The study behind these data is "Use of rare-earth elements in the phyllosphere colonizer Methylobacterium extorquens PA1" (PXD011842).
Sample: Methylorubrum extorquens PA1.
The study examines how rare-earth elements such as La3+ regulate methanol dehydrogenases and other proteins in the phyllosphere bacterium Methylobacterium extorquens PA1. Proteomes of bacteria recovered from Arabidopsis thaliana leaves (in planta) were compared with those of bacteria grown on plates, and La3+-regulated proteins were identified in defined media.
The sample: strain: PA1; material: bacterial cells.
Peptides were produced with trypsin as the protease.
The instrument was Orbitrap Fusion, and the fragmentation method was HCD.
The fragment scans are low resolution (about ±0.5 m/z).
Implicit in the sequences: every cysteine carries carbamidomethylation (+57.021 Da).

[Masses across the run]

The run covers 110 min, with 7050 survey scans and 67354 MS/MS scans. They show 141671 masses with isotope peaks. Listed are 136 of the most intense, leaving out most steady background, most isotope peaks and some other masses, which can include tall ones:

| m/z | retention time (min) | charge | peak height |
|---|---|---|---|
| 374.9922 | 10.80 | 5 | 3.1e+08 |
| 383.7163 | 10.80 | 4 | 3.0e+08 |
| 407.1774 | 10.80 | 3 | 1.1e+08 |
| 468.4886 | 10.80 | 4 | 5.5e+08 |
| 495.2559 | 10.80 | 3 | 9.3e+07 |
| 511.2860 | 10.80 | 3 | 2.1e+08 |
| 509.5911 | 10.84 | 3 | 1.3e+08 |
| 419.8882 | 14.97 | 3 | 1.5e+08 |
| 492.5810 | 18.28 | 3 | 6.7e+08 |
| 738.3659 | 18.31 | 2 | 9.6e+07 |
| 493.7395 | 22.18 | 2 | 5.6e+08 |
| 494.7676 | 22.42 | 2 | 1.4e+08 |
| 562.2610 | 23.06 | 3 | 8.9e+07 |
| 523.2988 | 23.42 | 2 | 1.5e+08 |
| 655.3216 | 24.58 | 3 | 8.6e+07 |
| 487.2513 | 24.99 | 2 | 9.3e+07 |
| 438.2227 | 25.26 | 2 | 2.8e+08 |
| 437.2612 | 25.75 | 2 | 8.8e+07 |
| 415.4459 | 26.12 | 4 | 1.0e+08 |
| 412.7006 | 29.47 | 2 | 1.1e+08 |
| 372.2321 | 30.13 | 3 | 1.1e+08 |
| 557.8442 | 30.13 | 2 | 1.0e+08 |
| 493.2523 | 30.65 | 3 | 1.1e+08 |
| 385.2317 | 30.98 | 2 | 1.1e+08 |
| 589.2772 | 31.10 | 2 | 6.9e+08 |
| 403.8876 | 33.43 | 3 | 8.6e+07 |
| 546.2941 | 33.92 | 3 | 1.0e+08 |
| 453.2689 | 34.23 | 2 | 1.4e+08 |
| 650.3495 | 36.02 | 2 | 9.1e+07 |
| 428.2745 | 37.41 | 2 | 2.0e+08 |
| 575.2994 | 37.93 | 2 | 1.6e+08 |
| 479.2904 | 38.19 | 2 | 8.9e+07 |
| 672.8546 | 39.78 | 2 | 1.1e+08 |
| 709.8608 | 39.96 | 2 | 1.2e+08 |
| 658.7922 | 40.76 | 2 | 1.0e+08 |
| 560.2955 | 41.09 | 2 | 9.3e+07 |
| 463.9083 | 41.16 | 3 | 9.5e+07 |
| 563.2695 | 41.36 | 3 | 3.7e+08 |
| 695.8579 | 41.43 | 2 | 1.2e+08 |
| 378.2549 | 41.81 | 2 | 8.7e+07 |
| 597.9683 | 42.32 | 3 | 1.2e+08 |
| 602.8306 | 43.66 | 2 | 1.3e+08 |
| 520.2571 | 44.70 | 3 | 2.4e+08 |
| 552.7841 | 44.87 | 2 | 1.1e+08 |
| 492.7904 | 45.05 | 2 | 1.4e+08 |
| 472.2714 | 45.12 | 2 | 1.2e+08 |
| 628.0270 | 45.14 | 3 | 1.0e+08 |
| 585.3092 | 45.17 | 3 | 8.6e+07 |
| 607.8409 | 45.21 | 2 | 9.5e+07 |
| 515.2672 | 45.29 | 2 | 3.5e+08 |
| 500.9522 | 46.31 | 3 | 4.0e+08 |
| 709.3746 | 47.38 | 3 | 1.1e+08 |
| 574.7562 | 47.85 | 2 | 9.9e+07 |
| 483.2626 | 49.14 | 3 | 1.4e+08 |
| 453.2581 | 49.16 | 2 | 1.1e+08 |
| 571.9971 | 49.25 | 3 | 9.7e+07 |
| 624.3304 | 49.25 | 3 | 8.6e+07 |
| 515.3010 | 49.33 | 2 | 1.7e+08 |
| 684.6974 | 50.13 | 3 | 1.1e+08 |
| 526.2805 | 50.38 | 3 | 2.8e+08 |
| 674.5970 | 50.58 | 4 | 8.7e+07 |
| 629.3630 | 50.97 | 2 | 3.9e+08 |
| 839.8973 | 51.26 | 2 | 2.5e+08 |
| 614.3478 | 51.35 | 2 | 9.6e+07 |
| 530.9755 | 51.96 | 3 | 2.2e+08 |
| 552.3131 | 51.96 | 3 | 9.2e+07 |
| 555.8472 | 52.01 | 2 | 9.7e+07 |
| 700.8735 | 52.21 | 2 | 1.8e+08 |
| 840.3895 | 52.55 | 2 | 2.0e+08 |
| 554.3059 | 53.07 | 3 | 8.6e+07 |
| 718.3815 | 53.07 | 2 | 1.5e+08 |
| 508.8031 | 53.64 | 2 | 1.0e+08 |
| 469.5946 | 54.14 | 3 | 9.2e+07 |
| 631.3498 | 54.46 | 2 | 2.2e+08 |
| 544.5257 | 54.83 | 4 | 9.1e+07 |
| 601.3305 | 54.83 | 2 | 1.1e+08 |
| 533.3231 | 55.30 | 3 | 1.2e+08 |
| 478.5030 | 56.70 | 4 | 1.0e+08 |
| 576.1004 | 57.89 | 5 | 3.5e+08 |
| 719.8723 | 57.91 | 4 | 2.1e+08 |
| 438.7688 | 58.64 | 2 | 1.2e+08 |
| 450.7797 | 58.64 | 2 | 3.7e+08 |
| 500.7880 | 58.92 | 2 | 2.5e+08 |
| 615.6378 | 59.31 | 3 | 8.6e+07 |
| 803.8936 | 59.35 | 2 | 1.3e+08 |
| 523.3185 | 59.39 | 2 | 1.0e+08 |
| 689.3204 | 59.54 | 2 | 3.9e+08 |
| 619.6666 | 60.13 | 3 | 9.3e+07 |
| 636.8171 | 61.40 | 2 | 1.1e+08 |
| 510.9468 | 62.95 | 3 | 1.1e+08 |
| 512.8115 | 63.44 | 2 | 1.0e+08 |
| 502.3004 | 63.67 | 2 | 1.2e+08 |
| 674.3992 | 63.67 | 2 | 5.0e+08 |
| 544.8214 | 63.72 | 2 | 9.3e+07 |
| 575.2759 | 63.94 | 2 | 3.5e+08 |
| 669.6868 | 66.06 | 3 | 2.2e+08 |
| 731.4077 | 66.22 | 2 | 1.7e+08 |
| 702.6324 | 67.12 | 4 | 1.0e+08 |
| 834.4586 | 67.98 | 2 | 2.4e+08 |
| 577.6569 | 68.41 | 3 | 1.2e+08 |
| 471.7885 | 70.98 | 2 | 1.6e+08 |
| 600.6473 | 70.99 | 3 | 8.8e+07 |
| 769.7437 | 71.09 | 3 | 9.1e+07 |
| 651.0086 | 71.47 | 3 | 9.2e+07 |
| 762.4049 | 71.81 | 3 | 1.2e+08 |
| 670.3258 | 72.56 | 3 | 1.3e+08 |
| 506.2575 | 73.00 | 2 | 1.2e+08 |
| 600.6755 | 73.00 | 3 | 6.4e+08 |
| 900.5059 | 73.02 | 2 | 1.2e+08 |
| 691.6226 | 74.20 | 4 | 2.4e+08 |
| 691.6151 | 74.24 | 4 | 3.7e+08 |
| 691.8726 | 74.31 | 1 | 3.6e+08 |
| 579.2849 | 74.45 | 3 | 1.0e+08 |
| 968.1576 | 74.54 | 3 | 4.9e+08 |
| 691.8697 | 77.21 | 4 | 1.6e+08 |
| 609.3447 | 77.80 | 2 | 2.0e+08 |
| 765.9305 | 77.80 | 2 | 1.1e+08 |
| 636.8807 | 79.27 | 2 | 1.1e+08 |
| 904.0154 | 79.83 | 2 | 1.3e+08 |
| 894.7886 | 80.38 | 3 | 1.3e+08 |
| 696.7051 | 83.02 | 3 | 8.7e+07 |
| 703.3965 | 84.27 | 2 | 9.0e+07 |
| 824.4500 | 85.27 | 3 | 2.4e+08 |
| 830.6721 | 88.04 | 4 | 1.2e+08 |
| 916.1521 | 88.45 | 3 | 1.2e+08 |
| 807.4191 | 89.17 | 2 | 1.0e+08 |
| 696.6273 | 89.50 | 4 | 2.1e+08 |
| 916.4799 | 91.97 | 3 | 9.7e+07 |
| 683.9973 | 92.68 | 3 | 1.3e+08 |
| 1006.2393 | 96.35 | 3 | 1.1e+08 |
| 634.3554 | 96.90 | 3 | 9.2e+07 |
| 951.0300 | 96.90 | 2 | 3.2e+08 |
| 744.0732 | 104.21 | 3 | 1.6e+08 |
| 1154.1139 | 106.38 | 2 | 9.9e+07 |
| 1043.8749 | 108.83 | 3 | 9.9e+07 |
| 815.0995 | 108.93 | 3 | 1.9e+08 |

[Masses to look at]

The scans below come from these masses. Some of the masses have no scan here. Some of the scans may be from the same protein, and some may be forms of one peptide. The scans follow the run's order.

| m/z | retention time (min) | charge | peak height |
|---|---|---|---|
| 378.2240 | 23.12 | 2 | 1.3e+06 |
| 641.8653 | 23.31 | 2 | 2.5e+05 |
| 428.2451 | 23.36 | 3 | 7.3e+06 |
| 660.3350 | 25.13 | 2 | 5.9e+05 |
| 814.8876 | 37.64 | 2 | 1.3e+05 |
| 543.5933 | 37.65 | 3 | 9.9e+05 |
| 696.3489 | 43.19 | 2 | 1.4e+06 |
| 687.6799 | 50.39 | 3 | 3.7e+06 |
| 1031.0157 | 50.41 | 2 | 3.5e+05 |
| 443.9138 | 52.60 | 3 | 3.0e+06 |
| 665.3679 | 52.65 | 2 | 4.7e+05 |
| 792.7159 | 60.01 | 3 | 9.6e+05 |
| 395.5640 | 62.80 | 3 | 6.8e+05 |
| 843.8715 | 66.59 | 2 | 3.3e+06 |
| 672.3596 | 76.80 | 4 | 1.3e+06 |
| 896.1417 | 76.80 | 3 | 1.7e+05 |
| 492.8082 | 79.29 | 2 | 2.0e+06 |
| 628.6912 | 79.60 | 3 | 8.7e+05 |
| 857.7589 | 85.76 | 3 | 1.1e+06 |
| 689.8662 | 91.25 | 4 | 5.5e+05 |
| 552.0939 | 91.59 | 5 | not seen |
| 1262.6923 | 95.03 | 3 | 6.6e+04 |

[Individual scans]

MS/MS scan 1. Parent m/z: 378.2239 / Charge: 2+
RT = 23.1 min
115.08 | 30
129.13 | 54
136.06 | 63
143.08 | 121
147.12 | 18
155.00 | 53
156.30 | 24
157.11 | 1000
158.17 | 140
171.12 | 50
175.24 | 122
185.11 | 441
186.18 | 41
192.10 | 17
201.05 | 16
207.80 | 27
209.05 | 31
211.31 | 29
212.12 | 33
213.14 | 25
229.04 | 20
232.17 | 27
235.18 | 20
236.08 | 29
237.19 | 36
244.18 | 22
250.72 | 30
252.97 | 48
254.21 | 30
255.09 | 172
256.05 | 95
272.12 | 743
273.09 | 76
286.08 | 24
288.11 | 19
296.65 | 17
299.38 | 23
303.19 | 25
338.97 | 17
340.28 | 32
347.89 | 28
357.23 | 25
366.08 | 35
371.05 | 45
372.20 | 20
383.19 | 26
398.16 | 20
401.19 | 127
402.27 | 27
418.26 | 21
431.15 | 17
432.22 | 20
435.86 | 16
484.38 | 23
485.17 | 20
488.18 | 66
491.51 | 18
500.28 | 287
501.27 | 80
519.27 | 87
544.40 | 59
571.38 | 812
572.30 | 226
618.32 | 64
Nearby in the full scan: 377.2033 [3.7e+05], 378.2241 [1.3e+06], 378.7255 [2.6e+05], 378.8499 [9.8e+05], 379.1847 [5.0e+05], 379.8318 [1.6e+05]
Top candidate: ALAVEPR
Certainty: near certain, 99%
Source protein: Sulfate ABC transporter ATP-binding protein (BK022_17275, A0A1S1NYA3, Methylorubrum extorquens)
Interpreted peaks: a(2) or y(1)-18 157.11; y(1) 175.24; b(2) 185.11; y(2)-17 255.09; y(2) 272.12; y(3)-18 383.19; y(3) 401.19; y(3) 13C 402.27; b(5) 484.38; y(4) 500.28; y(4) 13C 501.27; y(5) 571.38; y(5) 13C 572.30

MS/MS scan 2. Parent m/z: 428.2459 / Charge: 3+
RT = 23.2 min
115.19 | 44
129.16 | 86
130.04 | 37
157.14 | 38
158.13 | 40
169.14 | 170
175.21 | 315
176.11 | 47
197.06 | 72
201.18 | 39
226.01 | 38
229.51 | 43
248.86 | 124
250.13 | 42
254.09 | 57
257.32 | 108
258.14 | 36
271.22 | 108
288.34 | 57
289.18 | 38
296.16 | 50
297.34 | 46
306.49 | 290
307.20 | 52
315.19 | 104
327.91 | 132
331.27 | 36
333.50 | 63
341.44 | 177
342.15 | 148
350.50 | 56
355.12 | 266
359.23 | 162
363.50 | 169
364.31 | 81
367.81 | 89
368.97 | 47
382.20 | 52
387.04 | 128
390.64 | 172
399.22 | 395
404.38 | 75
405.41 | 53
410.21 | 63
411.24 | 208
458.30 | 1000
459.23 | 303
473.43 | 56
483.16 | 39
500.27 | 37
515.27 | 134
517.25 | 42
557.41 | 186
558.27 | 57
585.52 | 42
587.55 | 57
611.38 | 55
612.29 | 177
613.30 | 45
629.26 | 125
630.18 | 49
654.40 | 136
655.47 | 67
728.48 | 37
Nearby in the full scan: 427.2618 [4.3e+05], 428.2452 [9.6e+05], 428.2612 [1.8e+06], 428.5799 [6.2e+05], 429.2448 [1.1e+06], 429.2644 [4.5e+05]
Top candidate: DRDKNPVVALR
Certainty: near certain, 99%
Source protein: DNA-directed RNA polymerase subunit omega (rpoZ, A9VYZ2, Methylorubrum extorquens)
Interpreted peaks: y(1)-18 157.14; y(1)-17 158.13; y(1) 175.21; b(2)-18 254.09; y(2)-17 271.22; y(2) 288.34; b(5)^2+ 315.19; y(6)^2+ 327.91; b(6)-17^2+ or b(6)-18^2+ 355.12; y(3) 359.23; b(3) 387.04; y(4) 458.30; y(4) 13C 459.23; b(4) 515.27; y(5) 557.41; y(5) 13C 558.27; b(5)-17 612.29; b(5)-17 13C 613.30; b(5) 629.26; b(5) 13C 630.18; y(6) 654.40; y(6) 13C 655.47

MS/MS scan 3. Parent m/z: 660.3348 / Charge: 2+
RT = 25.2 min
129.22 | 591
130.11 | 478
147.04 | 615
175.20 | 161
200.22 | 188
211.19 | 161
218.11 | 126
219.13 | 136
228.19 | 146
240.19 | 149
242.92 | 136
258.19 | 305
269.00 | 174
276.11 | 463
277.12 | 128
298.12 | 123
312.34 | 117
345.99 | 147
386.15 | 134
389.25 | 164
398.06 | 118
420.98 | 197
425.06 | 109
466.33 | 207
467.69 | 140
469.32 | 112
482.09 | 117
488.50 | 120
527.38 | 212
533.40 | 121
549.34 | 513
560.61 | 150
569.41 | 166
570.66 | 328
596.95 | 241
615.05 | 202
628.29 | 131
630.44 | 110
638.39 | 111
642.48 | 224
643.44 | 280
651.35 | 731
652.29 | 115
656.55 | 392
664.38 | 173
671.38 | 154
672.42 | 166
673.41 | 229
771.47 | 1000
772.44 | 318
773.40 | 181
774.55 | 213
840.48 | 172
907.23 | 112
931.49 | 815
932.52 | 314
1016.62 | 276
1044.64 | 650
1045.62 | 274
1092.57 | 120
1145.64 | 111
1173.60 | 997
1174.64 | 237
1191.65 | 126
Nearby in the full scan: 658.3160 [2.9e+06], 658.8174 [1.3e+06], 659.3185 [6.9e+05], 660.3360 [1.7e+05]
Top candidate: ARVTVEDCIEK
Certainty: near certain, 99%
Source protein: DNA-directed RNA polymerase subunit omega (rpoZ, A9VYZ2, Methylorubrum extorquens)
Interpreted peaks: y(1)-18 129.22; y(1) 147.04; a(2) 200.22; b(2)-17 211.19; b(2) 228.19; y(2)-18 258.19; y(2) 276.11; y(3) 389.25; b(5) 527.38; y(4) 549.34; b(6)-18 638.39; precursor-18^2+ 651.35; b(6) 656.55; y(5) 664.38; b(7) 771.47; b(7) 13C 772.44; b(8) 931.49; b(8) 13C 932.52; a(9) 1016.62; b(9) 1044.64; b(9) 13C 1045.62; y(9) 1092.57; a(10) 1145.64; b(10) 1173.60; b(10) 13C 1174.64

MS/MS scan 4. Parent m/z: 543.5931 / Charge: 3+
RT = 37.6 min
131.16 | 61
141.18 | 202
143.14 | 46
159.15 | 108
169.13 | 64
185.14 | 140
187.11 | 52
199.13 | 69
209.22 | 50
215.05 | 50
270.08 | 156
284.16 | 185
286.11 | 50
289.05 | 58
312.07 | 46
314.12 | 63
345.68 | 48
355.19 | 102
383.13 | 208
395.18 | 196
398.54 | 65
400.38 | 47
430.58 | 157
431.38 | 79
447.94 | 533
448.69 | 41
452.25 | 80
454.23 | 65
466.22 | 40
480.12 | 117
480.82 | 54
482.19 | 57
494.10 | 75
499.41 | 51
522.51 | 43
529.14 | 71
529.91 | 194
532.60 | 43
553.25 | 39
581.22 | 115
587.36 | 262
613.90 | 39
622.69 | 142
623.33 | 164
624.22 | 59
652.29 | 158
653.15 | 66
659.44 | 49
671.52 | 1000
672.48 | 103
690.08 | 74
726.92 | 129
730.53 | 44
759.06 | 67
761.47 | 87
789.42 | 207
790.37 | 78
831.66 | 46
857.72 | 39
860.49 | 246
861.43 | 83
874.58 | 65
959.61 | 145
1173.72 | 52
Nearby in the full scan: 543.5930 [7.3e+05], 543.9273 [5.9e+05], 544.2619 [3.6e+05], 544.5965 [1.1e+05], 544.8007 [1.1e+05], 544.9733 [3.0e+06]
Top candidate: ASEPADVVAHAEYGGR
Certainty: near certain, 99%
Source protein: Imidazole glycerol phosphate synthase subunit HisH (hisH, A0A2N9ARJ9, Methylorubrum extorquens)
Interpreted peaks: a(2) 131.16; b(2)-18 141.18; b(2) 159.15; b(3)-18 270.08; y(7)^2+ 395.18; y(8)^2+ 430.58; y(13)^3+ 447.94; y(4) 452.25; y(9)^2+ or b(10)-18^2+ 480.12; y(10)^2+ 529.91; b(6)-18 553.25; y(5) 581.22; y(11)^2+ 587.36; y(12)^2+ 622.69; y(6) 652.29; y(6) 13C 653.15; y(13)^2+ 671.52; y(14)-18^2+ 726.92; y(7) 789.42; y(7) 13C 790.37; y(8) 860.49; y(8) 13C 861.43; y(9) 959.61; y(11) 1173.72

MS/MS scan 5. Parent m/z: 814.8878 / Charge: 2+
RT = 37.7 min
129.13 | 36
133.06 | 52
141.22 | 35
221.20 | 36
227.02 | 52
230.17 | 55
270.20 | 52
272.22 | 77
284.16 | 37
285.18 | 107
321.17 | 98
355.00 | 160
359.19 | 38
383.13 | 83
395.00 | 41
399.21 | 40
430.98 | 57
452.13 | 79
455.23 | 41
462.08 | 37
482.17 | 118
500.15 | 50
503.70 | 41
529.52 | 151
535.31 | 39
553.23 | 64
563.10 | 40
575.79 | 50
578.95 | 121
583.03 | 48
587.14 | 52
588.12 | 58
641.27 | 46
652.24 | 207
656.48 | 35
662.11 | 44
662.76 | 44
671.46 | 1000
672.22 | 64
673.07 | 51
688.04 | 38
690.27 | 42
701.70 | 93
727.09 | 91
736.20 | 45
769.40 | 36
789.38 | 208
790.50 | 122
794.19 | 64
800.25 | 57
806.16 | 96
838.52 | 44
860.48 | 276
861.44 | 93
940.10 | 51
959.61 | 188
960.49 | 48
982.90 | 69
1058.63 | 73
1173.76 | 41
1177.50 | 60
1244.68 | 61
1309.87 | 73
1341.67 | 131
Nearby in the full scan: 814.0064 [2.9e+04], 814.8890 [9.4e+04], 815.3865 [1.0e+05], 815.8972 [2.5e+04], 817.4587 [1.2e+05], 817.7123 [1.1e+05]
Same neutral mass as scan 4, in a different charge state and at about the same time. The peaks in common include that scan's y(4), y(7), y(8), y(9), y(11) and y(13)^2+.
Top candidate: ASEPADVVAHAEYGGR
Certainty: near certain, 99%
Source protein: Imidazole glycerol phosphate synthase subunit HisH (hisH, A0A2N9ARJ9, Methylorubrum extorquens)
Interpreted peaks: b(2)-18 141.22; b(3)-18 270.20; y(3)-17 272.22; y(4) 452.13; b(6)-18 553.23; y(6) or b(7)-18 652.24; y(13)^2+ 671.46; y(14)-18^2+ 727.09; b(8) 769.40; y(7) 789.38; y(7) 13C 790.50; precursor-18^2+ 806.16; y(8) 860.48; y(8) 13C 861.44; y(9) 959.61; y(9) 13C 960.49; y(10) 1058.63; y(11) 1173.76; b(12) 1177.50; y(12) 1244.68; y(13) 1341.67

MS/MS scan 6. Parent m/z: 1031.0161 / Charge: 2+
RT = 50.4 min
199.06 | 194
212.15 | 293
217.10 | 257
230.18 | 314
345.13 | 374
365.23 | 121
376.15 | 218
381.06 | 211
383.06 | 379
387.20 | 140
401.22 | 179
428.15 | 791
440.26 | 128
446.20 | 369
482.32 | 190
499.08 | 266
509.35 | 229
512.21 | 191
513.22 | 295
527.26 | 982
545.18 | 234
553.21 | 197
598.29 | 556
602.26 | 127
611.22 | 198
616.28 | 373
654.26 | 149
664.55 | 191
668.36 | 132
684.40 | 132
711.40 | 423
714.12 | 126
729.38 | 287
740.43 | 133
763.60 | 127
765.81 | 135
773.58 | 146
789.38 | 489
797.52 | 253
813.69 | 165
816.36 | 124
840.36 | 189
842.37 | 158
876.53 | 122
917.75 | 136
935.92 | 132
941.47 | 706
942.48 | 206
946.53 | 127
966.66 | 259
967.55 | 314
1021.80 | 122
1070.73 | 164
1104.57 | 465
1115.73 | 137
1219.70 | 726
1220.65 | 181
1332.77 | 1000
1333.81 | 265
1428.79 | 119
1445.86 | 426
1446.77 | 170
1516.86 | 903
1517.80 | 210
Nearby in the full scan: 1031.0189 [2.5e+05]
Top candidate: SEQTVAIIDYGSGNLHSAAK
Certainty: near certain, 99%
Source protein: Imidazole glycerol phosphate synthase subunit HisH (hisH, A0A2N9ARJ9, Methylorubrum extorquens)
Interpreted peaks: b(2)-18 199.06; b(2) 217.10; b(3) 345.13; y(4) 376.15; b(4)-18 428.15; b(4) 446.20; y(5) 513.22; b(5)-18 527.26; b(5) 545.18; b(6)-18 598.29; b(6) 616.28; b(7)-18 711.40; b(7) 729.38; y(7) 740.43; y(8) 797.52; b(8) 842.37; y(10) 941.47; y(10) 13C 942.48; y(11) 1104.57; y(12) 1219.70; y(12) 13C 1220.65; y(13) 1332.77; y(13) 13C 1333.81; y(14) 1445.86; y(14) 13C 1446.77; y(15) 1516.86; y(15) 13C 1517.80

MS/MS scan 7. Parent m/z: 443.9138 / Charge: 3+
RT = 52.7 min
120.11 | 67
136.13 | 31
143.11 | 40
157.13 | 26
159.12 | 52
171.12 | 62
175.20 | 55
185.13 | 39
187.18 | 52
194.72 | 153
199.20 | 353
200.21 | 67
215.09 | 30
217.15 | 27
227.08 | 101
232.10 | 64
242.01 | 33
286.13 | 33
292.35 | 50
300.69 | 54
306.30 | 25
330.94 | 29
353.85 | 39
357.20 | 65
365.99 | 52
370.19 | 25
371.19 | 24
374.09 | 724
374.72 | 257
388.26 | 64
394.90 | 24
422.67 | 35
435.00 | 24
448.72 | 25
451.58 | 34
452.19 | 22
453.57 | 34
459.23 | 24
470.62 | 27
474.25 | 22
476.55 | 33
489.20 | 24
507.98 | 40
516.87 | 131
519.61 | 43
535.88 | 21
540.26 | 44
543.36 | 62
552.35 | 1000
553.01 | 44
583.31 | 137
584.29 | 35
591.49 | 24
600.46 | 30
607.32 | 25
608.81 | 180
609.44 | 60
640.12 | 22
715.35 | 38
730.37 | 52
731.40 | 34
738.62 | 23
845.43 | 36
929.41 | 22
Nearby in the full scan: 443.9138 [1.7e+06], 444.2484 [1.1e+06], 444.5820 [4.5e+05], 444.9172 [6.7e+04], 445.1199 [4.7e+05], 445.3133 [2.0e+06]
Top candidate: IIAGLDFPDRGR
Certainty: near certain, 99%
Source protein: Sulfate ABC transporter ATP-binding protein (BK022_17275, A0A1S1NYA3, Methylorubrum extorquens)
Interpreted peaks: imm F 120.11; y(3)^2+ 194.72; a(2) 199.20; y(2)-17 215.09; b(2) 227.08; y(2) 232.10; y(3)-18 370.19; y(6)^2+ 374.09; y(3) 388.26; y(9)^2+ 516.87; y(10)^2+ 552.35; b(6) 583.31; b(6) 13C 584.29; y(11)^2+ 608.81; b(7) 730.37

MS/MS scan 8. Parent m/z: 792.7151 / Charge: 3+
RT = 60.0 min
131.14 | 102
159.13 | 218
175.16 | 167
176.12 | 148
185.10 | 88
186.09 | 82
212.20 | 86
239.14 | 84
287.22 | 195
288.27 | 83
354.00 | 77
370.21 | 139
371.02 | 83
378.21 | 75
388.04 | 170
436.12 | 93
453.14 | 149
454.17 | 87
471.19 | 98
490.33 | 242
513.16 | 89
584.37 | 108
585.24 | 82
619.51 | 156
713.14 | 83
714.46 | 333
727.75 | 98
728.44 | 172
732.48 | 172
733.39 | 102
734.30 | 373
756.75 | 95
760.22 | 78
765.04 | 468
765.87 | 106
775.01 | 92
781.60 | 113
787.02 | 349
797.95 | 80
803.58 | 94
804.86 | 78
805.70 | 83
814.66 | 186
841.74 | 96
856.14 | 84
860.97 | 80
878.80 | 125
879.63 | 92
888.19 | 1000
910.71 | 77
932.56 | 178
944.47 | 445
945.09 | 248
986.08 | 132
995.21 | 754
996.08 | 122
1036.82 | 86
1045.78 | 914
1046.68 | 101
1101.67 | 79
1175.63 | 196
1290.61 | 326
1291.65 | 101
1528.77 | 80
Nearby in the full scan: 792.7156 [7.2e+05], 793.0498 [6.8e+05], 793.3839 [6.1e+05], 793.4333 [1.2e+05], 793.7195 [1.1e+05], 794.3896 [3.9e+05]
Top candidate: TGQTTIFVTHDQDEALELSDR
Certainty: near certain, 99%
Source protein: Sulfate ABC transporter ATP-binding protein (BK022_17275, A0A1S1NYA3, Methylorubrum extorquens)
Interpreted peaks: a(2) 131.14; b(2) 159.13; y(1) 175.16; b(3) 287.22; b(4)-18 370.21; y(4) 490.33; b(6)-18 584.37; y(5) 619.51; y(12)^2+ 714.46; y(6) 732.48; y(6) 13C 733.39; y(13)^2+ 765.04; precursor-18^3+ 787.02; y(7) 803.58; y(14)^2+ 814.66; y(15)^2+ 888.19; y(8) 932.56; y(17)-18^2+ 986.08; y(17)^2+ 995.21; y(18)^2+ 1045.78; b(20)^2+ 1101.67; y(10) 1175.63; y(11) 1290.61; y(11) 13C 1291.65; y(13) 1528.77

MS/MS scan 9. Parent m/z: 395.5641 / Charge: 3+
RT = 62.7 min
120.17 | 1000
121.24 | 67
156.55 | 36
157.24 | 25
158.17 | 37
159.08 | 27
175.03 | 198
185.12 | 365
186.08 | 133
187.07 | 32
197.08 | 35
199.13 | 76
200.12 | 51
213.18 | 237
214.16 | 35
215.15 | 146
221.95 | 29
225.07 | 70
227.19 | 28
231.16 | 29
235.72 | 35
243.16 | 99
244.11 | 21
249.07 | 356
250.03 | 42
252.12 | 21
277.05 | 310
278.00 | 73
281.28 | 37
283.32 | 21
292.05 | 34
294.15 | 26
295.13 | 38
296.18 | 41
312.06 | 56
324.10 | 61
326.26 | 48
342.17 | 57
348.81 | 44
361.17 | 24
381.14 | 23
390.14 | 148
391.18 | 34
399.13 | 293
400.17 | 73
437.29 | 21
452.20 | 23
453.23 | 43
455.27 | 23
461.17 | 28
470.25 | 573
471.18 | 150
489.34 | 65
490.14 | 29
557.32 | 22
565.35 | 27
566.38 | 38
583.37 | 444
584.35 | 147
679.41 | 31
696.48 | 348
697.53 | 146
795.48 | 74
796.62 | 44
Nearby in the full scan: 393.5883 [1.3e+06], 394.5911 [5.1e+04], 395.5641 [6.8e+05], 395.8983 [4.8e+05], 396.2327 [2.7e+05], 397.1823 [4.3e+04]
Top candidate: FELVLLASHR
Certainty: near certain, 99%
Source protein: DNA-directed RNA polymerase subunit omega (rpoZ, A9VYZ2, Methylorubrum extorquens)
Interpreted peaks: imm F 120.17; y(1) 175.03; a(2) 249.07; b(2) 277.05; y(2) 312.06; b(3) 390.14; b(3) 13C 391.18; y(3) 399.13; y(3) 13C 400.17; y(4) 470.25; y(4) 13C 471.18; b(4) 489.34; y(5) 583.37; y(5) 13C 584.35; y(6) 696.48; y(6) 13C 697.53; y(7) 795.48; y(7) 13C 796.62

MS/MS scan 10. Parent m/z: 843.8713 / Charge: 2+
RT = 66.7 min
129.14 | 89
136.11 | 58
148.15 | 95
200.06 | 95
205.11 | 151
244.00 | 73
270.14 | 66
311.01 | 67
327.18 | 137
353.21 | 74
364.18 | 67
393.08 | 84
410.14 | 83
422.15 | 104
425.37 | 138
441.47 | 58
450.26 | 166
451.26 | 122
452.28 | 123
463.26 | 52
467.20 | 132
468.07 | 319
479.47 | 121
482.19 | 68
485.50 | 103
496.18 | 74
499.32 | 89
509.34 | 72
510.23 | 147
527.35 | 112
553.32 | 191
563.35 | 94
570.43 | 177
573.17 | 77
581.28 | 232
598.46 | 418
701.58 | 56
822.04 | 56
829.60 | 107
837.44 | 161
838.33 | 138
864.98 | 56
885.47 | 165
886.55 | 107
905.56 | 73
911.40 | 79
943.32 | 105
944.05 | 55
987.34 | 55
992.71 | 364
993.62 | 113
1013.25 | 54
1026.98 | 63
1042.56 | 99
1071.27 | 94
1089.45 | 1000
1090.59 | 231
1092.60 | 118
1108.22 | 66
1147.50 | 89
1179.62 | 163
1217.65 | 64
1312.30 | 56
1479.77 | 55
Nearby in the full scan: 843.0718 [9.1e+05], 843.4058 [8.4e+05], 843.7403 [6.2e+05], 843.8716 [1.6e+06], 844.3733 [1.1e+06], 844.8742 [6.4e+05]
Top candidate: GLENLAPPTETDDEGE
Certainty: very likely, 90%
Source protein: DNA-directed RNA polymerase subunit omega (rpoZ, A9VYZ2, Methylorubrum extorquens)
Interpreted peaks: y(1) 148.15; y(2) 205.11; a(5) 499.32; b(5)-18 509.34; b(5)-17 510.23; b(5) 527.35; a(6) 570.43; b(6)-17 581.28; b(6) 598.46; y(10) 1089.45; y(10) 13C 1090.59

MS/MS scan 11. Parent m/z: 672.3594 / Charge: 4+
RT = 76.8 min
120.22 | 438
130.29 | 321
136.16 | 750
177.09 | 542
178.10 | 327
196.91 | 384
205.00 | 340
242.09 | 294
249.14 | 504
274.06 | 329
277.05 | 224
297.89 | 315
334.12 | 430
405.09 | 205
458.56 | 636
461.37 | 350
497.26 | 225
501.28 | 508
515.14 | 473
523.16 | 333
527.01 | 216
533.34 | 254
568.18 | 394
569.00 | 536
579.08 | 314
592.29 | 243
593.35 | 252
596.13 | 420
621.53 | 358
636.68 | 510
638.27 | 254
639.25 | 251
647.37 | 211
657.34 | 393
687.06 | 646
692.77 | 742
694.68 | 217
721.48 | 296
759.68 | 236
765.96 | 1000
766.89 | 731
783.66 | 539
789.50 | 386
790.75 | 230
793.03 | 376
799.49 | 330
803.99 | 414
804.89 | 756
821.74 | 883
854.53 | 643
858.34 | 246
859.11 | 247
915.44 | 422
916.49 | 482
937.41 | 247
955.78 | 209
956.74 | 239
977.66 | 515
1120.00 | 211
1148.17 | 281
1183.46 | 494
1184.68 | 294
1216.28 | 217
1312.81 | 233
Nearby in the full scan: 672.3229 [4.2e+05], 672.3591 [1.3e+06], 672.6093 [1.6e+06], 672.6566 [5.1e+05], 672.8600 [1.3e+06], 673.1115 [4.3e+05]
Top candidate: LYARPWQLQFAELDTAHLTGTVR
Certainty: near certain, 99%
Source protein: Sulfate ABC transporter ATP-binding protein (BK022_17275, A0A1S1NYA3, Methylorubrum extorquens)
Interpreted peaks: imm F 120.22; imm Y 136.16; a(2) 249.14; y(2) 274.06; b(2) 277.05; b(7)^2+ 458.56; y(5) 533.34; b(9)^2+ 579.08; y(11)^2+ 592.29; y(12)^2+ 657.34; y(13)^2+ 692.77; y(14)^2+ 765.96; y(7) 783.66; y(8) 854.53; b(7) 915.44; y(9)-18 937.41; y(9) 955.78; y(11) 1183.46; y(12) 1312.81

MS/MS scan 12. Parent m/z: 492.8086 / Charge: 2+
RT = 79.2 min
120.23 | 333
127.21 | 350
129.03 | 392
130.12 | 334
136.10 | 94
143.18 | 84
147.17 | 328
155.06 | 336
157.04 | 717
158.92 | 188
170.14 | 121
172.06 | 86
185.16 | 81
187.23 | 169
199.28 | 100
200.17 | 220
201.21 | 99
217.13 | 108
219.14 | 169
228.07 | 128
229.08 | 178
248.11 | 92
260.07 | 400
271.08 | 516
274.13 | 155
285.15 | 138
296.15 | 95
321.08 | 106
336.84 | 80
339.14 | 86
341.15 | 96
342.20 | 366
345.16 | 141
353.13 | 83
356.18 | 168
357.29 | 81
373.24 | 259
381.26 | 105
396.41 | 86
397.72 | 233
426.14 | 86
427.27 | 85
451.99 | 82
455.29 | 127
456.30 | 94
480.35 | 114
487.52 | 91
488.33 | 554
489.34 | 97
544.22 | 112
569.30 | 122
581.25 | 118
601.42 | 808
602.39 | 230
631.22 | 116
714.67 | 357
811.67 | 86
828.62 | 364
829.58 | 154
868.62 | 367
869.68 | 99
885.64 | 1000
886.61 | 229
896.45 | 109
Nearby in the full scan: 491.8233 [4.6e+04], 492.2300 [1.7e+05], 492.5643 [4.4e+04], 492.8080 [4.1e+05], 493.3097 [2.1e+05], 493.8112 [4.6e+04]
Top candidate: VGNLLDLIK
Certainty: near certain, 99%
Source protein: Sulfate ABC transporter ATP-binding protein (BK022_17275, A0A1S1NYA3, Methylorubrum extorquens)
Interpreted peaks: a(2) 129.03; y(1) 147.17; b(2) 157.04; y(2) 260.07; b(3) 271.08; y(3) 373.24; b(5)-17 480.35; y(4) 488.33; y(4) 13C 489.34; y(5) 601.42; y(5) 13C 602.39; y(6) 714.67; y(7) 828.62; y(7) 13C 829.58; y(8) 885.64; y(8) 13C 886.61

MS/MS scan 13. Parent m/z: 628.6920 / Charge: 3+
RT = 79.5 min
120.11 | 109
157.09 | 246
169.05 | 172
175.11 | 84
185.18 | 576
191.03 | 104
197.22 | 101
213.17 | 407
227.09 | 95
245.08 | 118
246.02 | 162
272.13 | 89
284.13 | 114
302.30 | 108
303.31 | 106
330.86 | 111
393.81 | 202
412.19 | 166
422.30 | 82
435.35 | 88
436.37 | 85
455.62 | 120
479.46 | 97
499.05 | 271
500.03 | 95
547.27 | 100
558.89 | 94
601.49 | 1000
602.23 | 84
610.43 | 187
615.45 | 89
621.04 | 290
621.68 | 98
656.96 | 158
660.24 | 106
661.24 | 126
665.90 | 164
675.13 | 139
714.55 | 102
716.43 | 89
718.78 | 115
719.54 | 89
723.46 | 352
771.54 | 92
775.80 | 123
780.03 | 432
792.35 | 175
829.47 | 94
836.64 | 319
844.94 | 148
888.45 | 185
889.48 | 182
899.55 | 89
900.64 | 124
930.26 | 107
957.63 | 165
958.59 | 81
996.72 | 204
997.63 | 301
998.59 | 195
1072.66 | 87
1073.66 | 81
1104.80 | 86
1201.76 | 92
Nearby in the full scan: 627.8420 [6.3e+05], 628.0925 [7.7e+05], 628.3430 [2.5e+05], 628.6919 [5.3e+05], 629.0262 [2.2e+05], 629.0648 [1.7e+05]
Top candidate: VLLLDEPFGALDAQVRK
Certainty: near certain, 99%
Source protein: Sulfate ABC transporter ATP-binding protein (BK022_17275, A0A1S1NYA3, Methylorubrum extorquens)
Interpreted peaks: imm F 120.11; a(2) 185.18; b(2) 213.17; y(9)^2+ 479.46; y(5) or y(11)^2+ 601.49; y(12)^2+ 665.90; y(6) 716.43; y(13)^2+ 723.46; y(14)^2+ 780.03; y(7) 829.47; y(15)^2+ 836.64; y(8) 900.64; y(9) 957.63; y(9) 13C 958.59; y(10) 1104.80; y(11) 1201.76

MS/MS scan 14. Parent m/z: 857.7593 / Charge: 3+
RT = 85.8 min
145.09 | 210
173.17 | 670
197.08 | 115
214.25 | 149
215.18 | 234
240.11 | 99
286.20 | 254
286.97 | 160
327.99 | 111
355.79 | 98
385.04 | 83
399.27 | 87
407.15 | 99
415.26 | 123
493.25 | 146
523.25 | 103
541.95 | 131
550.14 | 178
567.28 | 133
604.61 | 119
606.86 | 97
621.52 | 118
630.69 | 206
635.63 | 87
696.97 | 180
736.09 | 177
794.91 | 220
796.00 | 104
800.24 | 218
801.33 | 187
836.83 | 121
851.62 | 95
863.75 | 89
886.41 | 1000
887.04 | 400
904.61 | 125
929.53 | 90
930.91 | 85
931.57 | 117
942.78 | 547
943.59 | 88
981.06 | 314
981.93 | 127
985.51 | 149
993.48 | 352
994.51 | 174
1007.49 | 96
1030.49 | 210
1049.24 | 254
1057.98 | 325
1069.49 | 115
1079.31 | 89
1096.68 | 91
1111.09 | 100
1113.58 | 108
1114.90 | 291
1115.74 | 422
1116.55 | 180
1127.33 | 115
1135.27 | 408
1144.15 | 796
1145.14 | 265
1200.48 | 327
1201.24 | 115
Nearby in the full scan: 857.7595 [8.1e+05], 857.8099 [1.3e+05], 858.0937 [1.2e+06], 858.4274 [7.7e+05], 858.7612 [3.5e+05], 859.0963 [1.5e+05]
Top candidate: [Carbamyl]-EIGDETITAEDLKEQLIHSMQK
Certainty: very likely, 85%
Source protein: DNA-directed RNA polymerase subunit omega (rpoZ, A9VYZ2, Methylorubrum extorquens)
Interpreted peaks: a(1) 145.09; b(1) 173.17; b(2) 286.20; y(4) 493.25; y(10)^2+ 621.52; y(13)^2+ 800.24; y(15)^2+ 886.41; y(16)^2+ 942.78; y(17)^2+ 993.48; y(18)^2+ 1057.98; y(9)-17 1096.68; y(9) 1113.58; y(21)^2+ 1200.48

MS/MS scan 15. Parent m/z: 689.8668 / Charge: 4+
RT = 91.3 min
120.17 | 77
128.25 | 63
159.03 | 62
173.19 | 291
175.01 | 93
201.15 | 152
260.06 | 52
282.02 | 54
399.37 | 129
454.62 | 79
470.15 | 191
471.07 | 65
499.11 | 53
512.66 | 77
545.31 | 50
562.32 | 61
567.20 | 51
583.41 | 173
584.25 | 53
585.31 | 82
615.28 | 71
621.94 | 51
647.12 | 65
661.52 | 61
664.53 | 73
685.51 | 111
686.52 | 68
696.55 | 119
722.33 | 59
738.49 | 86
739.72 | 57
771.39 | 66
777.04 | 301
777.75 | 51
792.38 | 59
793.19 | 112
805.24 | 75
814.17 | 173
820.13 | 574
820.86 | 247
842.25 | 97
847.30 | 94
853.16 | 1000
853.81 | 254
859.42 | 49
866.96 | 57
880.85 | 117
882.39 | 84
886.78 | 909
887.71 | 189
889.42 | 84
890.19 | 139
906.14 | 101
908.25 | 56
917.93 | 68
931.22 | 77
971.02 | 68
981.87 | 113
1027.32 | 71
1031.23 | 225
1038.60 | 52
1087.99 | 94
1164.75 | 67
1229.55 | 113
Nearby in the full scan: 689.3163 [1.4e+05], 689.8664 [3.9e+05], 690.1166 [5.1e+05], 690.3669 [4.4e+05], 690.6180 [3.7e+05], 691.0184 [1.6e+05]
Compared with scan 9, the neutral mass is about 1571.77 Da heavier. Shared peaks include scan 9's y(1), y(3), y(4), y(5) and y(6).
Top candidate: VTVEDCIEKVENRFELVLLASHR
Certainty: near certain, 99%
Source protein: DNA-directed RNA polymerase subunit omega (rpoZ, A9VYZ2, Methylorubrum extorquens)
Interpreted peaks: imm F 120.17; a(2) 173.19; y(1) 175.01; b(2) 201.15; y(3) 399.37; y(4) 470.15; y(4) 13C 471.07; y(5) 583.41; y(5) 13C 584.25; y(6) 696.55; y(18)^3+ 738.49; y(19)^3+ 777.04; y(13)^2+ 792.38; y(20)^3+ 820.13; y(14)^2+ 842.25; y(21)^3+ 853.16; y(22)^3+ 886.78; y(15)^2+ 906.14; b(16)^2+ 981.87; y(17)^2+ 1027.32; b(17)^2+ 1031.23; b(18)^2+ 1087.99; y(19)^2+ 1164.75; y(20)^2+ 1229.55

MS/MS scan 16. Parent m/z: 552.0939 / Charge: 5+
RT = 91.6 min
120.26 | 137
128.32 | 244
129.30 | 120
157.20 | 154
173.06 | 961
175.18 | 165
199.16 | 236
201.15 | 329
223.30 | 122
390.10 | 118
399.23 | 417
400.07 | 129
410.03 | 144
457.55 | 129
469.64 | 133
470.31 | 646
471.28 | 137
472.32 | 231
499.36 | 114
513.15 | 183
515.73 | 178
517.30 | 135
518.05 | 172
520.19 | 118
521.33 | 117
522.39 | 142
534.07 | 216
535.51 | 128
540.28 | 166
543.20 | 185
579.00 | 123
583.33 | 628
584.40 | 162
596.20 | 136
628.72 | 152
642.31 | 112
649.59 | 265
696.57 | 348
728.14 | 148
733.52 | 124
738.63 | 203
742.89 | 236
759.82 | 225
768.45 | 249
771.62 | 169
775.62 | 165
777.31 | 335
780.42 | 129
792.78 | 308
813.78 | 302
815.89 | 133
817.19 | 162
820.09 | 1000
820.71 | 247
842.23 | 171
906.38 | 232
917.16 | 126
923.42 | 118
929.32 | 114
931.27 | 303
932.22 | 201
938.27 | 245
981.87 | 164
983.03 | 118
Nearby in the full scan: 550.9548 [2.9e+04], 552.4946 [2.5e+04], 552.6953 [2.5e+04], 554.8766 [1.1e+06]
The same neutral mass as scan 15, in a different charge state and at about the same time. The peaks in common include scan 15's y(3), y(4), y(5), y(6), y(13)^2+, y(14)^2+, y(15)^2+ and y(20)^3+.
Top candidate: VTVEDCIEKVENRFELVLLASHR
Certainty: near certain, 99%
Source protein: DNA-directed RNA polymerase subunit omega (rpoZ, A9VYZ2, Methylorubrum extorquens)
Interpreted peaks: a(2) 173.06; y(1) 175.18; b(2) 201.15; y(3) 399.23; y(3) 13C 400.07; y(4) 470.31; y(4) 13C 471.28; y(5) 583.33; y(5) 13C 584.40; y(6) 696.57; y(12)^2+ 728.14; y(13)^2+ 792.78; y(20)^3+ 820.09; y(14)^2+ 842.23; y(15)^2+ 906.38

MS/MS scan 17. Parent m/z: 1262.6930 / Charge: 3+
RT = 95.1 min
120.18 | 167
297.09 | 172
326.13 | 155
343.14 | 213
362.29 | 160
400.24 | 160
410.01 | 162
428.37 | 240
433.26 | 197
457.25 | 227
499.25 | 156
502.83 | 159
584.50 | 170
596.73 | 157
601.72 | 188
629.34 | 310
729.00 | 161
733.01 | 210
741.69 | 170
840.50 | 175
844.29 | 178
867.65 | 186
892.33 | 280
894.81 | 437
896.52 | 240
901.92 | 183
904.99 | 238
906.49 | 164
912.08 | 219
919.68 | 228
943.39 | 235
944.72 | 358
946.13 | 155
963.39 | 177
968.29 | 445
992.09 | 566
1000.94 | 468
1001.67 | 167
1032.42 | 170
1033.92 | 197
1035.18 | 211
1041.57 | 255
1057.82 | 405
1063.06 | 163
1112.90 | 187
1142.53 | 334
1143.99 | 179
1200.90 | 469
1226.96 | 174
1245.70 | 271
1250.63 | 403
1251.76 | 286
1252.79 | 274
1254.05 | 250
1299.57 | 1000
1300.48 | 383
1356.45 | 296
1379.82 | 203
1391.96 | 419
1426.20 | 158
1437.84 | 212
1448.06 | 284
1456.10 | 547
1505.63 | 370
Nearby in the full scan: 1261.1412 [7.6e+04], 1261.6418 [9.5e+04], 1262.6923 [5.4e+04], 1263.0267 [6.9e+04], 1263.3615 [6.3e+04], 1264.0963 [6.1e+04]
Top candidate: FLGDTIEVEAIAQNGQVLVNGRPTPLTAPN[Deamidated]GLVGPVK
Certainty: long shot, 30%
Other possibilities: FLGDTIEVEAIAQN[Deamidated]GQVLVNGRPTPLTAPNGLVGPVK [long shot, 25%]; FLGDTIEVEAIAQNGQVLVN[Deamidated]GRPTPLTAPNGLVGPVK [long shot, 15%]; FLGDTIEVEAIAQNGQVLVNGRPTPLTAPNGLVGPVK with an M+1 precursor [long shot, 10%]
Source protein: Sulfate ABC transporter ATP-binding protein (BK022_17275, A0A1S1NYA3, Methylorubrum extorquens), if the peptide is right
Interpreted peaks (first sequence): imm F 120.18; y(3) 343.14; y(4) 400.24; b(4) 433.26; y(5) 499.25; b(6)-18 629.34; y(18)^2+ 894.81; y(19)^2+ 944.72; y(20)-18^2+ 992.09; y(20)^2+ 1000.94; y(13)-18 1245.70; y(26)^2+ 1299.57; y(27)^2+ 1356.45; y(28)^2+ 1391.96; y(29)^2+ 1456.10; y(30)^2+ 1505.63

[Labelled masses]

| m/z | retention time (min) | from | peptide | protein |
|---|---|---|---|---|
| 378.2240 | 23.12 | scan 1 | ALAVEPR | Sulfate ABC transporter ATP-binding protein (A0A1S1NYA3) |
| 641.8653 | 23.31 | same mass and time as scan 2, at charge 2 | DRDKNPVVALR | rpoZ |
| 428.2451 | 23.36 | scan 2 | DRDKNPVVALR | rpoZ |
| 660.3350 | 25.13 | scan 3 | ARVTVEDCIEK | rpoZ |
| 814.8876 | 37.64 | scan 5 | ASEPADVVAHAEYGGR | hisH |
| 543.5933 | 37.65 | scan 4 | ASEPADVVAHAEYGGR | hisH |
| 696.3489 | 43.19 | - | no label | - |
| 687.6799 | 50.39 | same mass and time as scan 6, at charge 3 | SEQTVAIIDYGSGNLHSAAK | hisH |
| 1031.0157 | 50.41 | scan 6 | SEQTVAIIDYGSGNLHSAAK | hisH |
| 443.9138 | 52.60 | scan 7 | IIAGLDFPDRGR | Sulfate ABC transporter ATP-binding protein (A0A1S1NYA3) |
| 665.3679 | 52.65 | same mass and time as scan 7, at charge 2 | IIAGLDFPDRGR | Sulfate ABC transporter ATP-binding protein (A0A1S1NYA3) |
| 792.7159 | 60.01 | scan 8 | TGQTTIFVTHDQDEALELSDR | Sulfate ABC transporter ATP-binding protein (A0A1S1NYA3) |
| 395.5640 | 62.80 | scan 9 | FELVLLASHR | rpoZ |
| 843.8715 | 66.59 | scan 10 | GLENLAPPTETDDEGE | rpoZ |
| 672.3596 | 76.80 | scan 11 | LYARPWQLQFAELDTAHLTGTVR | Sulfate ABC transporter ATP-binding protein (A0A1S1NYA3) |
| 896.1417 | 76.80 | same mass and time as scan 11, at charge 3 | LYARPWQLQFAELDTAHLTGTVR | Sulfate ABC transporter ATP-binding protein (A0A1S1NYA3) |
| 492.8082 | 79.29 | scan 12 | VGNLLDLIK | Sulfate ABC transporter ATP-binding protein (A0A1S1NYA3) |
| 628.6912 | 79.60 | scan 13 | VLLLDEPFGALDAQVRK | Sulfate ABC transporter ATP-binding protein (A0A1S1NYA3) |
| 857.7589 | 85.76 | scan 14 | [Carbamyl]-EIGDETITAEDLKEQLIHSMQK | rpoZ |
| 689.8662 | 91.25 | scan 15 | VTVEDCIEKVENRFELVLLASHR | rpoZ |
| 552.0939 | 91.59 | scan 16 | VTVEDCIEKVENRFELVLLASHR | rpoZ |
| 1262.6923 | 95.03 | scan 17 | FLGDTIEVEAIAQNGQVLVNGRPTPLTAPN[Deamidated]GLVGPVK (only a guess) | Sulfate ABC transporter ATP-binding protein (A0A1S1NYA3), if the peptide is right |

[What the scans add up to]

- Scans 1, 7, 8, 11, 12 and 13: 6 peptides of Sulfate ABC transporter ATP-binding protein (BK022_17275, A0A1S1NYA3, Methylorubrum extorquens). These scans cover residues 51-62, 121-129, 154-177, 190-210 and 277-299 of its 347 residues. Scan 17 may belong here too.
- Scans 2, 3, 9, 10, 14, 15 and 16: 6 peptides of DNA-directed RNA polymerase subunit omega (rpoZ, A9VYZ2, Methylorubrum extorquens). These scans cover residues 2-26, 41-73 and 121-136 of its 136 residues.
- Scans 4, 5 and 6: 2 peptides of Imidazole glycerol phosphate synthase subunit HisH (hisH, A0A2N9ARJ9, Methylorubrum extorquens). These scans cover residues 169-188 and 336-351 of its 387 residues.